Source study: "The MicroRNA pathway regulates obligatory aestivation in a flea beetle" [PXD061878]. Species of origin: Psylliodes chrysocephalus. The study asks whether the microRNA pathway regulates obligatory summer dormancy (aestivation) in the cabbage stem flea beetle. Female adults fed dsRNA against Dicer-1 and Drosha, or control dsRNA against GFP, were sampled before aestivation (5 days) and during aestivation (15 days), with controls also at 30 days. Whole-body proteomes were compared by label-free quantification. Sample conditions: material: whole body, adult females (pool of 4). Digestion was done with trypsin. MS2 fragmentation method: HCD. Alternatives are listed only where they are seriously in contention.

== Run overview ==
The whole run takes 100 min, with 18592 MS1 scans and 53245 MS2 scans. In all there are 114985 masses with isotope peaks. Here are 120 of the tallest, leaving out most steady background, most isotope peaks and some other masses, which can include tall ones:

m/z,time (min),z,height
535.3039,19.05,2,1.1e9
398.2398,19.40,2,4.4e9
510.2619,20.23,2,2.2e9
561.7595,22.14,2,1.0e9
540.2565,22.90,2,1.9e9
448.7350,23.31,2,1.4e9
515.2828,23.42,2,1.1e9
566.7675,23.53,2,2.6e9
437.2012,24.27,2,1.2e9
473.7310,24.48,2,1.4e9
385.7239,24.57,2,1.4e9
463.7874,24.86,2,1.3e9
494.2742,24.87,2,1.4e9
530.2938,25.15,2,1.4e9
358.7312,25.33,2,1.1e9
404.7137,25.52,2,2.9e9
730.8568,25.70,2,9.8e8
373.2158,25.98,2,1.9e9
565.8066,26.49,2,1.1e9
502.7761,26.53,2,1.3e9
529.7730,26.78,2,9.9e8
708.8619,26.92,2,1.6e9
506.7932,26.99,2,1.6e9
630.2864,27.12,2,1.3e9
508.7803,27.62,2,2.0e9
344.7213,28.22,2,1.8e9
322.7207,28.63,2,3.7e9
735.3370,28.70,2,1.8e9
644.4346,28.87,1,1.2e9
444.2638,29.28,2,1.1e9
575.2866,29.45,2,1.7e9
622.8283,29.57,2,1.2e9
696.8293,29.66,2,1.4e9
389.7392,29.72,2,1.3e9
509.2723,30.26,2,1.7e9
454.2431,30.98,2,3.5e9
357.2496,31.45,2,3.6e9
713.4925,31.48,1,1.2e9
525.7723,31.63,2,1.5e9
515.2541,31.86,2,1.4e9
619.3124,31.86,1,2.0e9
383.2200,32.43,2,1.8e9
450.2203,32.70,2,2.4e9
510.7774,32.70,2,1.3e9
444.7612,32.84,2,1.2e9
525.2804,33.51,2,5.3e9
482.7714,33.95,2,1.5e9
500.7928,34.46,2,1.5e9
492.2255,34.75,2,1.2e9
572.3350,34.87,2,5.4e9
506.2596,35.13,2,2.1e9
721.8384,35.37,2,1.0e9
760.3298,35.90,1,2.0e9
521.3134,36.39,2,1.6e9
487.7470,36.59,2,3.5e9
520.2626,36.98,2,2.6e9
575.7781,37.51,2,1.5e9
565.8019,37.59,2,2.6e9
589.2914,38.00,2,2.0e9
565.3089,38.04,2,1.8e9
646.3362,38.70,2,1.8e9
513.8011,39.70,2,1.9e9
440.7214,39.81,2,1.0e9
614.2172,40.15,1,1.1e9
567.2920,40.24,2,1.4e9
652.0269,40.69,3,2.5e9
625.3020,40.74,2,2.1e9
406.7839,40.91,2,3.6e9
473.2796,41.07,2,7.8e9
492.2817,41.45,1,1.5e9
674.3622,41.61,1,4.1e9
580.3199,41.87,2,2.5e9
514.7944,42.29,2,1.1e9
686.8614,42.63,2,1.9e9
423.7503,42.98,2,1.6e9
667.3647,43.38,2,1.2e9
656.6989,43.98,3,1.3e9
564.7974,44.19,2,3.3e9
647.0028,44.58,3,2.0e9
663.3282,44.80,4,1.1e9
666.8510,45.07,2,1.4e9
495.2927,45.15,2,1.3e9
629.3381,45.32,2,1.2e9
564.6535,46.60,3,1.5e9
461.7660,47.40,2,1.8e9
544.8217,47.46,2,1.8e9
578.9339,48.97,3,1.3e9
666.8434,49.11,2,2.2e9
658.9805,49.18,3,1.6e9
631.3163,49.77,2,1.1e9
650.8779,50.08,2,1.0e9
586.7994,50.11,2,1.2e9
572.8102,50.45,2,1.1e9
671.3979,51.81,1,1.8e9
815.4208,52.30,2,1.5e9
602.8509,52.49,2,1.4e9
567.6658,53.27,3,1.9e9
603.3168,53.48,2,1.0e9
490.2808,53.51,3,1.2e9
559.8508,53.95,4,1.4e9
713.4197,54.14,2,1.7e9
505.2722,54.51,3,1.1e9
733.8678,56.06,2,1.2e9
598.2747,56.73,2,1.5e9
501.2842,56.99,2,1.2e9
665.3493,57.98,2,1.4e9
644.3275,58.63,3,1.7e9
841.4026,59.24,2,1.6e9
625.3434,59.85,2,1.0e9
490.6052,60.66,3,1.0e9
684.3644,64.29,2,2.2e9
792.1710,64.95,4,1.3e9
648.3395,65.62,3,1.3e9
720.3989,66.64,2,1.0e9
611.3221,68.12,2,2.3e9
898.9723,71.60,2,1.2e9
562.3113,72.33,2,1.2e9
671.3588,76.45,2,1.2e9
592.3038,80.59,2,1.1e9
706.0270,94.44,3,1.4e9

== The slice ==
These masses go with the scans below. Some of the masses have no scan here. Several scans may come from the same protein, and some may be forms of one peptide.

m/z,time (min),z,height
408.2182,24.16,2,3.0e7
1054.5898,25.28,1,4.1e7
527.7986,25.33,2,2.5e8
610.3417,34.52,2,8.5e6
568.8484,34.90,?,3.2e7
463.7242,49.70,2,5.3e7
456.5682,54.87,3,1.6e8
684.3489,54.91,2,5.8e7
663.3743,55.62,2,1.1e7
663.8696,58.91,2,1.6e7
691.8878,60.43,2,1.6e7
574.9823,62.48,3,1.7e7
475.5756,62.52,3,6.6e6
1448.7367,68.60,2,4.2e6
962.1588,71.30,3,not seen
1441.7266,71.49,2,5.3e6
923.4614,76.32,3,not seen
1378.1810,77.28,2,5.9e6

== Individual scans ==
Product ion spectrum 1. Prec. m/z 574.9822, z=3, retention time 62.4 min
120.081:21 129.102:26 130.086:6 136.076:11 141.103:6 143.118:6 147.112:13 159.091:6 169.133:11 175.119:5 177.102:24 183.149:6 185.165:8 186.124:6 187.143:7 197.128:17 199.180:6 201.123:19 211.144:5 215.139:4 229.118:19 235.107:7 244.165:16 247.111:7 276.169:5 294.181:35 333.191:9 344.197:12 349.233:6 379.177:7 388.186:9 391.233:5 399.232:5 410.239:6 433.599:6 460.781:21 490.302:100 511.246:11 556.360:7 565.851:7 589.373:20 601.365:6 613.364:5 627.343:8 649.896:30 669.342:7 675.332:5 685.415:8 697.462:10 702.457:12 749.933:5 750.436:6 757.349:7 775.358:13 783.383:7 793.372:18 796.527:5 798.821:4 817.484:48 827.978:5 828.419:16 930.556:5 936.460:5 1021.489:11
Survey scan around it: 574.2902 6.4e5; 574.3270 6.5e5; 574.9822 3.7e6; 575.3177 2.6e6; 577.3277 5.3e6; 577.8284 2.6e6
Hits:
#1 [Carbamidomethyl]-FKEETTIDLVPVFK | low
#2 FK[Carbamidomethyl]EETTIDLVPVFK | very low
These differ only in where the modification sits.
Protein: Serpin domain-containing protein (PSYICH_LOCUS5974, A0A9P0CSX8), if the peptide is right
Peak annotations (top candidate): 490.30 is y_4, 817.48 is y_7, 294.18 is y_2, 129.10 is y_1-18, 177.10 is a_1, 120.08 is Imm-F, 589.37 is y_5, 229.12 is int. ID, 201.12 is int. ID-28, 793.37 is b_6, 197.13 is y_3^2, 147.11 is y_1, 775.36 is b_6-18, 702.46 is y_6, 344.20 is int. PVF, 511.25 is b_8^2, 1021.49 is b_8, 388.19 is b_6-18^2, 333.19 is b_2, 187.14 is int. TI-28, 130.09 is y_1-17, 930.56 is y_8, 276.17 is y_2-18, 215.14 is int. TI

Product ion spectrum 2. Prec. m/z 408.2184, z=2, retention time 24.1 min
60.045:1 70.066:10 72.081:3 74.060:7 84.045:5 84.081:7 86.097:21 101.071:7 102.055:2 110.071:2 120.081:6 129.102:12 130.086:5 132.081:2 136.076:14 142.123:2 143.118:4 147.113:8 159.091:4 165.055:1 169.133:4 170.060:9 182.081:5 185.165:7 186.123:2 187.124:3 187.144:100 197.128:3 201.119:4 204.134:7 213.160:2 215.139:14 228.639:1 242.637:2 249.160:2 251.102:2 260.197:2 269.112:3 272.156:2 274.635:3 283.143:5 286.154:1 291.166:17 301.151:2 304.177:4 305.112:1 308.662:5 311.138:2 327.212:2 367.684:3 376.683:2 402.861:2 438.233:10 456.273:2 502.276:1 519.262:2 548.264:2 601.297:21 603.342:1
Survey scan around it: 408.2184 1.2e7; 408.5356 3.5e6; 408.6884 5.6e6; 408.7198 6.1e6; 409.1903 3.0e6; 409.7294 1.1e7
Hits:
#1 TLYFSGK | high
Protein: Serpin domain-containing protein (PSYICH_LOCUS5974, A0A9P0CSX8)
Peak annotations: 187.14 is a_2, 86.10 is Imm-L/I, 601.30 is y_5, 291.17 is y_3, 136.08 is Imm-Y, 215.14 is b_2, 129.10 is y_1-18, 438.23 is y_4, 147.11 is y_1, 204.13 is y_2, 74.06 is a_1, 84.08 is Imm-K-17, 120.08 is Imm-F, 283.14 is int. YF-28, 130.09 is y_1-17, 197.13 is b_2-18, 311.14 is int. YF, 186.12 is y_2-18, 301.15 is y_5^2, 60.05 is Imm-S

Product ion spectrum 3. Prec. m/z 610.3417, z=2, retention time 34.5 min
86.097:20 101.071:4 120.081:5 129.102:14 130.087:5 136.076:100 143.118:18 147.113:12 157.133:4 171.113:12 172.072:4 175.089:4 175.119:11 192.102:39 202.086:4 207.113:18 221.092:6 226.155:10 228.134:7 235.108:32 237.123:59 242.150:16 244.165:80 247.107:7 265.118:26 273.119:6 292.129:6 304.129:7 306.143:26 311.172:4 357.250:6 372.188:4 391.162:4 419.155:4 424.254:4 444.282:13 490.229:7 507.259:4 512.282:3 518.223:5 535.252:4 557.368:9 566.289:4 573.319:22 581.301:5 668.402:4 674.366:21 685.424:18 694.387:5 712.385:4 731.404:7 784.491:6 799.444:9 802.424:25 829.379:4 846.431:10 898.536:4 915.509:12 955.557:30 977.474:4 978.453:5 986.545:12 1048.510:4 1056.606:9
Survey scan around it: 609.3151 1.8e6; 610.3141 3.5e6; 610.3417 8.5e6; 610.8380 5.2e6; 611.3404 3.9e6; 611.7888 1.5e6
Hits:
#1 YTGNVQISIPK | fairly high
Protein: Serpin domain-containing protein (PSYICH_LOCUS5974, A0A9P0CSX8)
Peak annotations: 136.08 is Imm-Y, 244.17 is y_2, 237.12 is a_2, 955.56 is y_9, 265.12 is b_2, 86.10 is Imm-L/I, 685.42 is y_6, 242.15 is int. QI, 129.10 is y_1-18, 444.28 is y_4, 147.11 is y_1, 226.16 is y_2-18, 557.37 is y_5, 1056.61 is y_10, 247.11 is b_2-18, 228.13 is int. VQ, 304.13 is b_3-18, 784.49 is y_7, 357.25 is y_3, 273.12 is int. TGN, 518.22 is b_5-17, 130.09 is y_1-17, 898.54 is y_8, 535.25 is b_5, 372.19 is int. TGNV, 172.07 is int. GN, 668.40 is y_6-17, 419.16 is b_4-17, 507.26 is a_5, 101.07 is Imm-Q

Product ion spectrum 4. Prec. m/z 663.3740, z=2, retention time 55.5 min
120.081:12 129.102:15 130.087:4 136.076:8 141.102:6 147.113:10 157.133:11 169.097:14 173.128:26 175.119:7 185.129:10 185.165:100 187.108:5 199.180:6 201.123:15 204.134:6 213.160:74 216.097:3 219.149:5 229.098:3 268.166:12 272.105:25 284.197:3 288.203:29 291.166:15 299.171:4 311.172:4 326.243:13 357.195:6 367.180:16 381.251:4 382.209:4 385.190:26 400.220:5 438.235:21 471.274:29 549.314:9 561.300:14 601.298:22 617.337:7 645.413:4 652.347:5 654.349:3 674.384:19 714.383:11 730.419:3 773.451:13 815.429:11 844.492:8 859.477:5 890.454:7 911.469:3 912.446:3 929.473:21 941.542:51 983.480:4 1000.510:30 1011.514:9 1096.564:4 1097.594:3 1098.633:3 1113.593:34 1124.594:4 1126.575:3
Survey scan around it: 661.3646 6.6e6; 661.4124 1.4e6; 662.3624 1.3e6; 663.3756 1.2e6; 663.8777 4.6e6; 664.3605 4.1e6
Against scan 2, the neutral mass is about 510.31 Da heavier. Shared peaks include that scan's y_1, y_2, y_3, y_4 and y_5.
Hits:
#1 LVLANTLYFSGK | high
Protein: Serpin domain-containing protein (PSYICH_LOCUS5974, A0A9P0CSX8)
Peak annotations: 185.17 is a_2, 213.16 is b_2, 1113.59 is y_10, 1000.51 is y_9, 601.30 is y_5, 929.47 is y_8, 438.24 is y_4, 129.10 is y_1-18, 291.17 is y_3, 326.24 is b_3, 120.08 is Imm-F, 157.13 is int. LA-28, 714.38 is y_6, 815.43 is y_7, 147.11 is y_1, 185.13 is int. LA, 136.08 is Imm-Y, 204.13 is y_2, 400.22 is int. LANT, 187.11 is y_2-17, 983.48 is y_9-17, 299.17 is int. LAN, 1096.56 is y_10-17, 130.09 is y_1-17, 911.47 is y_8-18, 912.45 is y_8-17, 284.20 is int. VLA, 216.10 is int. NT

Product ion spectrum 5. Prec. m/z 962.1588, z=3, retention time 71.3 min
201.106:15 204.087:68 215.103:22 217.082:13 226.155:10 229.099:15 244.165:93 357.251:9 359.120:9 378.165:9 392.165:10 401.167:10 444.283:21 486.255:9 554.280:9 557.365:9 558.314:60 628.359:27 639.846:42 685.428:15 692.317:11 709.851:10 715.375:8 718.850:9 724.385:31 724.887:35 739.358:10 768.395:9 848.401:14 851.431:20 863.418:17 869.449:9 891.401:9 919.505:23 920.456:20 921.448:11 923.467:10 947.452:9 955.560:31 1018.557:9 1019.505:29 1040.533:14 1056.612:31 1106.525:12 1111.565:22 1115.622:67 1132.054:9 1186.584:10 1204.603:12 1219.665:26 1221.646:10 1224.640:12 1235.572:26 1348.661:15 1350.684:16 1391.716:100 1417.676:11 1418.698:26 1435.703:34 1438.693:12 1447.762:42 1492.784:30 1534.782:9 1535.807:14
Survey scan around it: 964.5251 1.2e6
Hits:
#1 KLEDTFEGVSELSPMYTGNVQISIPK picked at isotope +2 | high
Protein: Serpin domain-containing protein (PSYICH_LOCUS5974, A0A9P0CSX8)
Peak annotations: 244.17 is y_2, 1447.76 is y_13, 724.89 is y_13^2 iso1, 1435.70 is b_13, 724.39 is y_13^2, 955.56 is y_9, 1056.61 is y_10, 1019.51 is b_9, 1235.57 is b_11, 1219.67 is y_11, 444.28 is y_4, 863.42 is b_7, 1350.68 is y_12, 685.43 is y_6, 1348.66 is b_12, 1106.53 is b_10, 1417.68 is b_13-18, 392.17 is int. PMY, 709.85 is b_13-17^2, 226.16 is y_2-18, 923.47 is y_17-18^2, 1534.78 is y_14, 557.37 is y_5, 378.17 is int. TFE, 486.26 is b_4, 357.25 is y_3, 715.38 is y_13-18^2

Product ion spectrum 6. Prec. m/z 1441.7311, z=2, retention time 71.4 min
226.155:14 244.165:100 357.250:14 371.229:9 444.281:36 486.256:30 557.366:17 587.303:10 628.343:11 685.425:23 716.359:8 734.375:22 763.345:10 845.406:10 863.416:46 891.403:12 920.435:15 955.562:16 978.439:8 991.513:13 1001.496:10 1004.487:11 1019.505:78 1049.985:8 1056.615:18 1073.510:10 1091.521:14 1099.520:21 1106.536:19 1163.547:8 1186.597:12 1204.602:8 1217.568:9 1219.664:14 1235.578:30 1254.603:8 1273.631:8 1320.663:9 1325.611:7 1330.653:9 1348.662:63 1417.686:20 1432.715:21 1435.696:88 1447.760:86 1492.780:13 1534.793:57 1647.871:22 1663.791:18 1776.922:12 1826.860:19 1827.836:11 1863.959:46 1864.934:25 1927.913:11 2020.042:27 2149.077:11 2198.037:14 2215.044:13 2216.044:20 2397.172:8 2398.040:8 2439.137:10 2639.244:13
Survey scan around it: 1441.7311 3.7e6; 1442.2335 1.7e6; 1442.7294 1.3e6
Compared with scan 3, the neutral mass is about 1662.78 Da heavier. The peaks in common include scan 3's y_2, y_3, y_4, y_5, y_6 and y_9. Moved by the same mass: scan 3's b_2 to 1927.91 (b_17 here), b_5 to 2198.04 (b_20 here).
Hits:
#1 KLEDTFEGVSELSPMYTGNVQISIPK | high
Protein: Serpin domain-containing protein (PSYICH_LOCUS5974, A0A9P0CSX8)
Peak annotations: 244.17 is y_2, 1435.70 is b_13, 1447.76 is y_13, 1019.51 is b_9, 1348.66 is b_12, 1534.79 is y_14, 863.42 is b_7, 1863.96 is y_17, 444.28 is y_4, 1235.58 is b_11, 486.26 is b_4, 2020.04 is y_19, 685.43 is y_6, 1647.87 is y_15, 734.38 is b_6, 1432.72 is parent-18^2, 1099.52 is b_20^2, 1417.69 is b_13-18, 1826.86 is b_16, 1106.54 is b_10, 1663.79 is b_15, 557.37 is y_5, 955.56 is y_9, 920.44 is b_8, 2198.04 is b_20, 226.16 is y_2-18, 1219.66 is y_11, 357.25 is y_3, 991.51 is a_9, 1776.92 is y_16, 1927.91 is b_17, 2149.08 is y_20, 587.30 is b_5, 845.41 is b_7-18, 1001.50 is b_9-18, 1320.66 is a_12, 1330.65 is b_12-18, 371.23 is b_3, 1217.57 is b_11-18, 1254.60 is b_23-18^2, 716.36 is b_6-18, 1163.55 is b_21^2, 1049.99 is b_19^2

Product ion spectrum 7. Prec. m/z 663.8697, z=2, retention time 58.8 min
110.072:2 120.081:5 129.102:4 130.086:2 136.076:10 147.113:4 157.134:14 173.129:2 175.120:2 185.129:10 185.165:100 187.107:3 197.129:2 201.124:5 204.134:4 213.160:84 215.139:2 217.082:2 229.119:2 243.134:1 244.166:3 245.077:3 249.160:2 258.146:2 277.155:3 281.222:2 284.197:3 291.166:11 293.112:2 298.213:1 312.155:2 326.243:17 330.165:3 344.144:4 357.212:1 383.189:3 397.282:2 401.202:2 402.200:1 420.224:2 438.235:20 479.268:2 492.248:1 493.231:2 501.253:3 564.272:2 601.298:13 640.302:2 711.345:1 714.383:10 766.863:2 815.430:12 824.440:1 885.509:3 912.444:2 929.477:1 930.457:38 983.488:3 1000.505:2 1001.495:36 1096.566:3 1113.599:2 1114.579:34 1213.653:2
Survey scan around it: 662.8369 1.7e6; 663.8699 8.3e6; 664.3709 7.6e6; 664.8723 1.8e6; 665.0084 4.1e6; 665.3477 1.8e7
Against scan 4, the neutral mass is about 0.99 Da heavier. Shared peaks include scan 4's b_3, y_1, y_2, y_3, y_4, y_5, y_6 and y_7. Moved by the same mass: scan 4's y_8 to 930.46, y_9 to 1001.50, y_10 to 1114.58.
Hits:
#1 LVLAN[Deamidated]TLYFSGK | high
Protein: Serpin domain-containing protein (PSYICH_LOCUS5974, A0A9P0CSX8)
Peak annotations: 185.17 is a_2, 213.16 is b_2, 930.46 is y_8, 1001.50 is y_9, 1114.58 is y_10, 438.24 is y_4, 326.24 is b_3, 157.13 is int. LA-28, 601.30 is y_5, 815.43 is y_7, 291.17 is y_3, 185.13 is int. LA, 714.38 is y_6, 136.08 is Imm-Y, 120.08 is Imm-F, 204.13 is y_2, 147.11 is y_1, 129.10 is y_1-18, 330.17 is int. N[Deamidated]TL, 501.25 is y_9^2, 983.49 is y_9-18, 277.16 is int. LY, 284.20 is int. VLA, 187.11 is y_2-17, 1096.57 is y_10-18, 401.20 is int. LAN[Deamidated]T, 493.23 is int. N[Deamidated]TLY, 312.16 is int. N[Deamidated]TL-18, 912.44 is y_8-18, 215.14 is int. TL, 397.28 is b_4, 249.16 is int. LY-28, 197.13 is int. TL-18, 420.22 is y_4-18, 1213.65 is y_11, 217.08 is int. N[Deamidated]T, 130.09 is y_1-17, 492.25 is y_9-18^2

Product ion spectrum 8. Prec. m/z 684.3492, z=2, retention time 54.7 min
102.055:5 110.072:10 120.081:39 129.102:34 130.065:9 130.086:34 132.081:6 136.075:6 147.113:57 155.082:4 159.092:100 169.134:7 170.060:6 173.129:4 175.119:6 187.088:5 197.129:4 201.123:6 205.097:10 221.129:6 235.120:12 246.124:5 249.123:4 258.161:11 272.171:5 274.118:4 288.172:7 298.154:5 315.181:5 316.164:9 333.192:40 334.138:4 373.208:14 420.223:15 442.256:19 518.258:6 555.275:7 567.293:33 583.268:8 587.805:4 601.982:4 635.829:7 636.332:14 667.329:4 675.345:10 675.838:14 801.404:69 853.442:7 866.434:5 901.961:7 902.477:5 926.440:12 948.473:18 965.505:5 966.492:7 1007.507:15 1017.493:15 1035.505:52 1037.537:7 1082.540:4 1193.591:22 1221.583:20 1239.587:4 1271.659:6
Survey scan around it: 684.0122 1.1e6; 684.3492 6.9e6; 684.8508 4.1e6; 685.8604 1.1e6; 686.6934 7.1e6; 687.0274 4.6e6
Hits:
#1 WVRPFDFSWK | high
Protein: Serpin domain-containing protein (PSYICH_LOCUS5974, A0A9P0CSX8)
Peak annotations: 159.09 is Imm-W, 801.40 is b_6, 147.11 is y_1, 1035.51 is b_8, 333.19 is y_2, 120.08 is Imm-F, 129.10 is y_1-18, 130.09 is y_1-17, 567.29 is y_4, 1193.59 is a_9, 1221.58 is b_9, 442.26 is b_3, 948.47 is b_7, 1017.49 is b_8-18, 420.22 is y_3, 1007.51 is a_8, 675.84 is parent-17^2, 926.44 is y_7, 258.16 is a_2, 675.35 is parent-18^2, 316.16 is y_2-17, 518.26 is b_8^2, 246.12 is int. SW-28, 315.18 is y_2-18, 274.12 is int. SW, 1082.54 is y_8

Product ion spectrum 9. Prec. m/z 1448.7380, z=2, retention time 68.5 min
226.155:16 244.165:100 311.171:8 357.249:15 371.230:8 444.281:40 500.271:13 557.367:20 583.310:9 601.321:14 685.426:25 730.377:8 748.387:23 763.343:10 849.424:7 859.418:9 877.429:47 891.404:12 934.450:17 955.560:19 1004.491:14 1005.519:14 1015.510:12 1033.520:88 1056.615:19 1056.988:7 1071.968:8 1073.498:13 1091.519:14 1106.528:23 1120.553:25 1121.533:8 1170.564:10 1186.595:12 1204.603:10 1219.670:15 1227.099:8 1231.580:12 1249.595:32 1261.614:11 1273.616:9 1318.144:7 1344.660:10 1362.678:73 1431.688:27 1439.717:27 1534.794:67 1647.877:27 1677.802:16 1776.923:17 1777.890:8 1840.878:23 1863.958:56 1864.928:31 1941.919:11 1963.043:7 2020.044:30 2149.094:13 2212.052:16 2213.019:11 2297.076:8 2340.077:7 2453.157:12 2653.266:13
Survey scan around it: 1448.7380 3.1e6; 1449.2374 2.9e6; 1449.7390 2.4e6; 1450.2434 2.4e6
Hits: no reliable match

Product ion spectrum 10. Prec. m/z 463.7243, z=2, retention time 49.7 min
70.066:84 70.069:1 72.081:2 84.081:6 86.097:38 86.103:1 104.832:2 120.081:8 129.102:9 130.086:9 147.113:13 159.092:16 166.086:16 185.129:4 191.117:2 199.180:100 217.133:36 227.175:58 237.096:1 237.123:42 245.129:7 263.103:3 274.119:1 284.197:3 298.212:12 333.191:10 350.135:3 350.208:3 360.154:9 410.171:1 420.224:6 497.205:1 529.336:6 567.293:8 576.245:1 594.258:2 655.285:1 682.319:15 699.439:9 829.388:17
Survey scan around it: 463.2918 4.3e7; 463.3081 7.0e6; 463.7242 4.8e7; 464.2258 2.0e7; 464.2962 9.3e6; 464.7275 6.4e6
Against scan 8, this peptide measures about 441.25 Da lighter. Recurring here: scan 8's y_1, y_2, y_3 and y_4. Moved by the same mass: that scan's b_6 to 360.15 (b_3 here), b_8 to 594.26 (b_5 here).
Hits:
#1 PFDFSWK | high
Protein: Serpin domain-containing protein (PSYICH_LOCUS5974, A0A9P0CSX8)
Peak annotations: 70.07 is Imm-P, 217.13 is a_2, 829.39 is y_6, 159.09 is Imm-W, 682.32 is y_5, 147.11 is y_1, 333.19 is y_2, 360.15 is b_3, 129.10 is y_1-18, 130.09 is y_1-17, 120.08 is Imm-F, 567.29 is y_4, 245.13 is b_2, 420.22 is y_3, 84.08 is Imm-K-17, 263.10 is int. FD, 350.14 is int. DFS, 594.26 is b_5, 274.12 is int. SW, 410.17 is int. FDF, 576.25 is b_5-18, 497.21 is int. FDFS

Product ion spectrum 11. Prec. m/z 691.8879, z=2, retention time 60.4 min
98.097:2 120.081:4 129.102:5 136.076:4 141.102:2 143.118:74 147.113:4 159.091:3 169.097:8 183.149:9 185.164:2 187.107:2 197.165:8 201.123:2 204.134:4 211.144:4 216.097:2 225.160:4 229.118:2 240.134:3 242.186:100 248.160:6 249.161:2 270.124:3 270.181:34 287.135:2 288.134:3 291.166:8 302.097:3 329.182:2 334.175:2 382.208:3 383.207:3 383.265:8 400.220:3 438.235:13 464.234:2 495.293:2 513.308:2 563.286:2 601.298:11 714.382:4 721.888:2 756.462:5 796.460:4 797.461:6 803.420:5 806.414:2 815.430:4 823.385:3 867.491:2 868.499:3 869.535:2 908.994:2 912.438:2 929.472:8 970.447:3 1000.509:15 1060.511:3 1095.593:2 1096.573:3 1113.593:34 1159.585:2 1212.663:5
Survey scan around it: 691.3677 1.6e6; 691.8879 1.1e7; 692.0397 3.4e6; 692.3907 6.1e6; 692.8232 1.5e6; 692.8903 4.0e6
Compared with scan 4, this peptide measures about 57.03 Da heavier. The peaks in common include that scan's y_3, y_4, y_5, y_6, y_7, y_8, y_9 and y_10. Shifted by that mass: scan 4's b_2 to 270.18, b_3 to 383.27.
Hits:
#1 [Carbamidomethyl]-LVLANTLYFSGK | fairly high
Protein: Serpin domain-containing protein (PSYICH_LOCUS5974, A0A9P0CSX8)
Peak annotations: 242.19 is a_2, 143.12 is a_1, 270.18 is b_2, 1113.59 is y_10, 1000.51 is y_9, 438.24 is y_4, 601.30 is y_5, 383.27 is b_3, 291.17 is y_3, 929.47 is y_8, 129.10 is y_1-18, 1212.66 is y_11, 714.38 is y_6, 147.11 is y_1, 815.43 is y_7, 204.13 is y_2, 120.08 is Imm-F, 136.08 is Imm-Y, 400.22 is int. LANT, 1096.57 is y_10-17, 187.11 is y_2-17, 287.14 is int. ANT, 329.18 is int. NTL, 1095.59 is y_10-18, 216.10 is int. NT, 912.44 is y_8-17

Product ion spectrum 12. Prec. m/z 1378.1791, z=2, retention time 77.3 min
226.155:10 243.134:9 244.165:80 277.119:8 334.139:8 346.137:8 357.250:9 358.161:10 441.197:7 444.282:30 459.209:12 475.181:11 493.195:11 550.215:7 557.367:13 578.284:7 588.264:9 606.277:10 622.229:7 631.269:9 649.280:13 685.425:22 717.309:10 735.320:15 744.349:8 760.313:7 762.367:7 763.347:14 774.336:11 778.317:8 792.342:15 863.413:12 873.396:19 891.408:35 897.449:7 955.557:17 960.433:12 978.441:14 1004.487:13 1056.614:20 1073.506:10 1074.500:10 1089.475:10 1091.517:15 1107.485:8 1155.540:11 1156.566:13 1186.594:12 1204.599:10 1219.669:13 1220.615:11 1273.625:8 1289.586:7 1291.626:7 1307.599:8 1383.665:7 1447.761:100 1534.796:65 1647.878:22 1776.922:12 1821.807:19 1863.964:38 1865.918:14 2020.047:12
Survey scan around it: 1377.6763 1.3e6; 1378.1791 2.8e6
Hits:
#1 LEDTFEGVSELSPMYTGNVQISIPK picked at isotope +1 | high
Protein: Serpin domain-containing protein (PSYICH_LOCUS5974, A0A9P0CSX8)
Peak annotations: 1447.76 is y_13, 244.17 is y_2, 1534.80 is y_14, 1863.96 is y_17, 891.41 is b_8, 444.28 is y_4, 1647.88 is y_15, 685.43 is y_6, 1056.61 is y_10, 873.40 is b_8-18, 955.56 is y_9, 735.32 is b_6, 792.34 is b_7, 978.44 is b_9, 557.37 is y_5, 1219.67 is y_11, 960.43 is b_9-18, 863.41 is a_8, 459.21 is b_4, 2020.05 is y_19, 1776.92 is y_16, 493.20 is int. EDTF, 774.34 is b_7-18, 606.28 is b_5, 1089.48 is b_10-18, 226.16 is y_2-18, 358.16 is b_3, 717.31 is b_6-18, 357.25 is y_3, 243.13 is b_2, 588.26 is b_5-18, 277.12 is int. FE, 1107.49 is b_10, 1307.60 is b_12, 334.14 is int. FEG, 441.20 is b_4-18, 578.28 is a_5, 1289.59 is b_12-18

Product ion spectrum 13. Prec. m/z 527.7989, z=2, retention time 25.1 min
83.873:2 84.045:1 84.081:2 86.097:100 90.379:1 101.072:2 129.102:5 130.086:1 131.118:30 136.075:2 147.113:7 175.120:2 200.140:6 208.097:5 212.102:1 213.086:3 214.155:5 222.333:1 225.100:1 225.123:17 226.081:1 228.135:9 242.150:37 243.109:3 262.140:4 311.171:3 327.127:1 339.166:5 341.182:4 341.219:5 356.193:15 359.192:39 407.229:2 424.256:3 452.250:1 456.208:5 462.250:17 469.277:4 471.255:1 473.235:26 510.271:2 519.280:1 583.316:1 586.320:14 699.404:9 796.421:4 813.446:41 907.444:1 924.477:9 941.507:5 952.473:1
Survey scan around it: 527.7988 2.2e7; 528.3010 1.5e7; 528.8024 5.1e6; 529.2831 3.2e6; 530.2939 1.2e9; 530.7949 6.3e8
Hits:
#1 IQNLINPDK | high
Protein: Serpin domain-containing protein (PSYICH_LOCUS5974, A0A9P0CSX8)
Peak annotations: 86.10 is Imm-L/I, 813.45 is y_7, 359.19 is y_3, 242.15 is b_2, 473.24 is y_4, 462.25 is y_8-18^2, 225.12 is b_2-17, 356.19 is b_3, 586.32 is y_5, 924.48 is y_8-17, 699.40 is y_6, 228.14 is int. NL, 147.11 is y_1, 200.14 is int. NL-28, 341.22 is int. NLI, 456.21 is y_4-17, 129.10 is y_1-18, 214.16 is a_2, 941.51 is y_8, 339.17 is b_3-17, 469.28 is b_4, 796.42 is y_7-17, 262.14 is y_2, 341.18 is y_3-18, 243.11 is int. QN, 213.09 is int. PD, 84.08 is Imm-K-17, 407.23 is y_7^2, 101.07 is Imm-Q, 452.25 is b_4-17, 130.09 is y_1-17, 471.26 is y_8^2, 327.13 is int. NPD, 84.05 is Imm-Q-17, 519.28 is parent-17^2, 212.10 is int. NP

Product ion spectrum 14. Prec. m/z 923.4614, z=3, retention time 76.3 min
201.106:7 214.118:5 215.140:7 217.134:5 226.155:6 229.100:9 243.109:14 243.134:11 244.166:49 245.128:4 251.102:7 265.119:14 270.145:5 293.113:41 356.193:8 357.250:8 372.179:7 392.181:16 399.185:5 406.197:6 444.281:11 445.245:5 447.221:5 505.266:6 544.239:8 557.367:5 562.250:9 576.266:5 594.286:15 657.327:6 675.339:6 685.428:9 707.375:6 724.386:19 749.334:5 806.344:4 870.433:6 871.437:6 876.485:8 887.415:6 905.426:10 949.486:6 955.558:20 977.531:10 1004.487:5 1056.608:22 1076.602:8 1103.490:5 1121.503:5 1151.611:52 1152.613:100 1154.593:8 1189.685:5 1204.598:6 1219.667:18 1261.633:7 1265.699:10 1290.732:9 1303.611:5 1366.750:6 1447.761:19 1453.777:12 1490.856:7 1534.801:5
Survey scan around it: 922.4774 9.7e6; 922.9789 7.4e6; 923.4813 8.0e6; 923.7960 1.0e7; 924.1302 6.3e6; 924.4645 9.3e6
Hits: unassigned

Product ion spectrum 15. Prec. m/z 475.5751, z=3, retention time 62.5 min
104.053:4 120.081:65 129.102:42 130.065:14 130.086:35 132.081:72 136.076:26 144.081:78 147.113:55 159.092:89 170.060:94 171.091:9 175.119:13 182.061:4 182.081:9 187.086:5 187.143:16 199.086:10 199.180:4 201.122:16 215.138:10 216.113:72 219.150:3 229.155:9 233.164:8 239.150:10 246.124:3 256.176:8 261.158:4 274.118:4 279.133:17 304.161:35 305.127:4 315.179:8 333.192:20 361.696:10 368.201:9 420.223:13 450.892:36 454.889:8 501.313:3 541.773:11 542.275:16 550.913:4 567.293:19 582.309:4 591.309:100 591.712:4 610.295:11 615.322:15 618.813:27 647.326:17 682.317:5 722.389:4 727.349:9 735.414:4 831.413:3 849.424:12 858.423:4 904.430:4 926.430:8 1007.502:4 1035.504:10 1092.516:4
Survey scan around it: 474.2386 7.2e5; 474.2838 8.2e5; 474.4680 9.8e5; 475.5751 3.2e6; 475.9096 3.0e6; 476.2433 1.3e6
Compared with scan 8, this peptide measures about 57.02 Da heavier. The peaks in common include that scan's y_1, y_2, y_3, y_4 and y_7. Moved by the same mass: scan 8's b_6 to 858.42, b_8 to 1092.52.
Hits:
#1 [Carbamidomethyl]-WVRPFDFSWK | medium
Protein: Serpin domain-containing protein (PSYICH_LOCUS5974, A0A9P0CSX8), if the peptide is right
Peak annotations: 591.31 is y_9^2, 159.09 is Imm-W, 216.11 is a_1, 120.08 is Imm-F, 147.11 is y_1, 129.10 is y_1-18, 130.09 is y_1-17, 333.19 is y_2, 567.29 is y_4, 420.22 is y_3, 541.77 is y_8^2, 315.18 is a_2, 926.43 is y_7, 256.18 is int. VR, 682.32 is y_5, 858.42 is b_6, 1092.52 is b_8, 274.12 is int. SW, 582.31 is y_9-18^2, 246.12 is int. SW-28

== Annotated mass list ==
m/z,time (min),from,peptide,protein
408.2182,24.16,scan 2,TLYFSGK,Serpin domain-containing protein (A0A9P0CSX8)
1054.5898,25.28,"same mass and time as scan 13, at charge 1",IQNLINPDK,Serpin domain-containing protein (A0A9P0CSX8)
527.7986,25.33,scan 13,IQNLINPDK,Serpin domain-containing protein (A0A9P0CSX8)
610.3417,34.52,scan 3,YTGNVQISIPK,Serpin domain-containing protein (A0A9P0CSX8)
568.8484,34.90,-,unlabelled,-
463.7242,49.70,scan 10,PFDFSWK,Serpin domain-containing protein (A0A9P0CSX8)
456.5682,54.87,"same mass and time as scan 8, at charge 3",WVRPFDFSWK,Serpin domain-containing protein (A0A9P0CSX8)
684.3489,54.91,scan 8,WVRPFDFSWK,Serpin domain-containing protein (A0A9P0CSX8)
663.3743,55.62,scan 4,LVLANTLYFSGK,Serpin domain-containing protein (A0A9P0CSX8)
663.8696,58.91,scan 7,LVLAN[Deamidated]TLYFSGK,Serpin domain-containing protein (A0A9P0CSX8)
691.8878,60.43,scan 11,[Carbamidomethyl]-LVLANTLYFSGK,Serpin domain-containing protein (A0A9P0CSX8)
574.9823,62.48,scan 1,[Carbamidomethyl]-FKEETTIDLVPVFK (uncertain),"Serpin domain-containing protein (A0A9P0CSX8), if the peptide is right"
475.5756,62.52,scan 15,[Carbamidomethyl]-WVRPFDFSWK (uncertain),"Serpin domain-containing protein (A0A9P0CSX8), if the peptide is right"
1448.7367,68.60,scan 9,unlabelled,-
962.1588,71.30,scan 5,KLEDTFEGVSELSPMYTGNVQISIPK picked at isotope +2,Serpin domain-containing protein (A0A9P0CSX8)
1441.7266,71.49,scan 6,KLEDTFEGVSELSPMYTGNVQISIPK,Serpin domain-containing protein (A0A9P0CSX8)
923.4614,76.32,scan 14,unlabelled,-
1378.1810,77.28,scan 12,LEDTFEGVSELSPMYTGNVQISIPK picked at isotope +1,Serpin domain-containing protein (A0A9P0CSX8)

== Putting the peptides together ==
- Scans 2, 3, 4, 5, 6, 7, 8, 10, 11, 12 and 13: 8 peptides of Serpin domain-containing protein (PSYICH_LOCUS5974, A0A9P0CSX8). These scans cover residues 166-174, 181-202 and 261-286 of its 389 residues. Scans 1 and 15 may belong here too.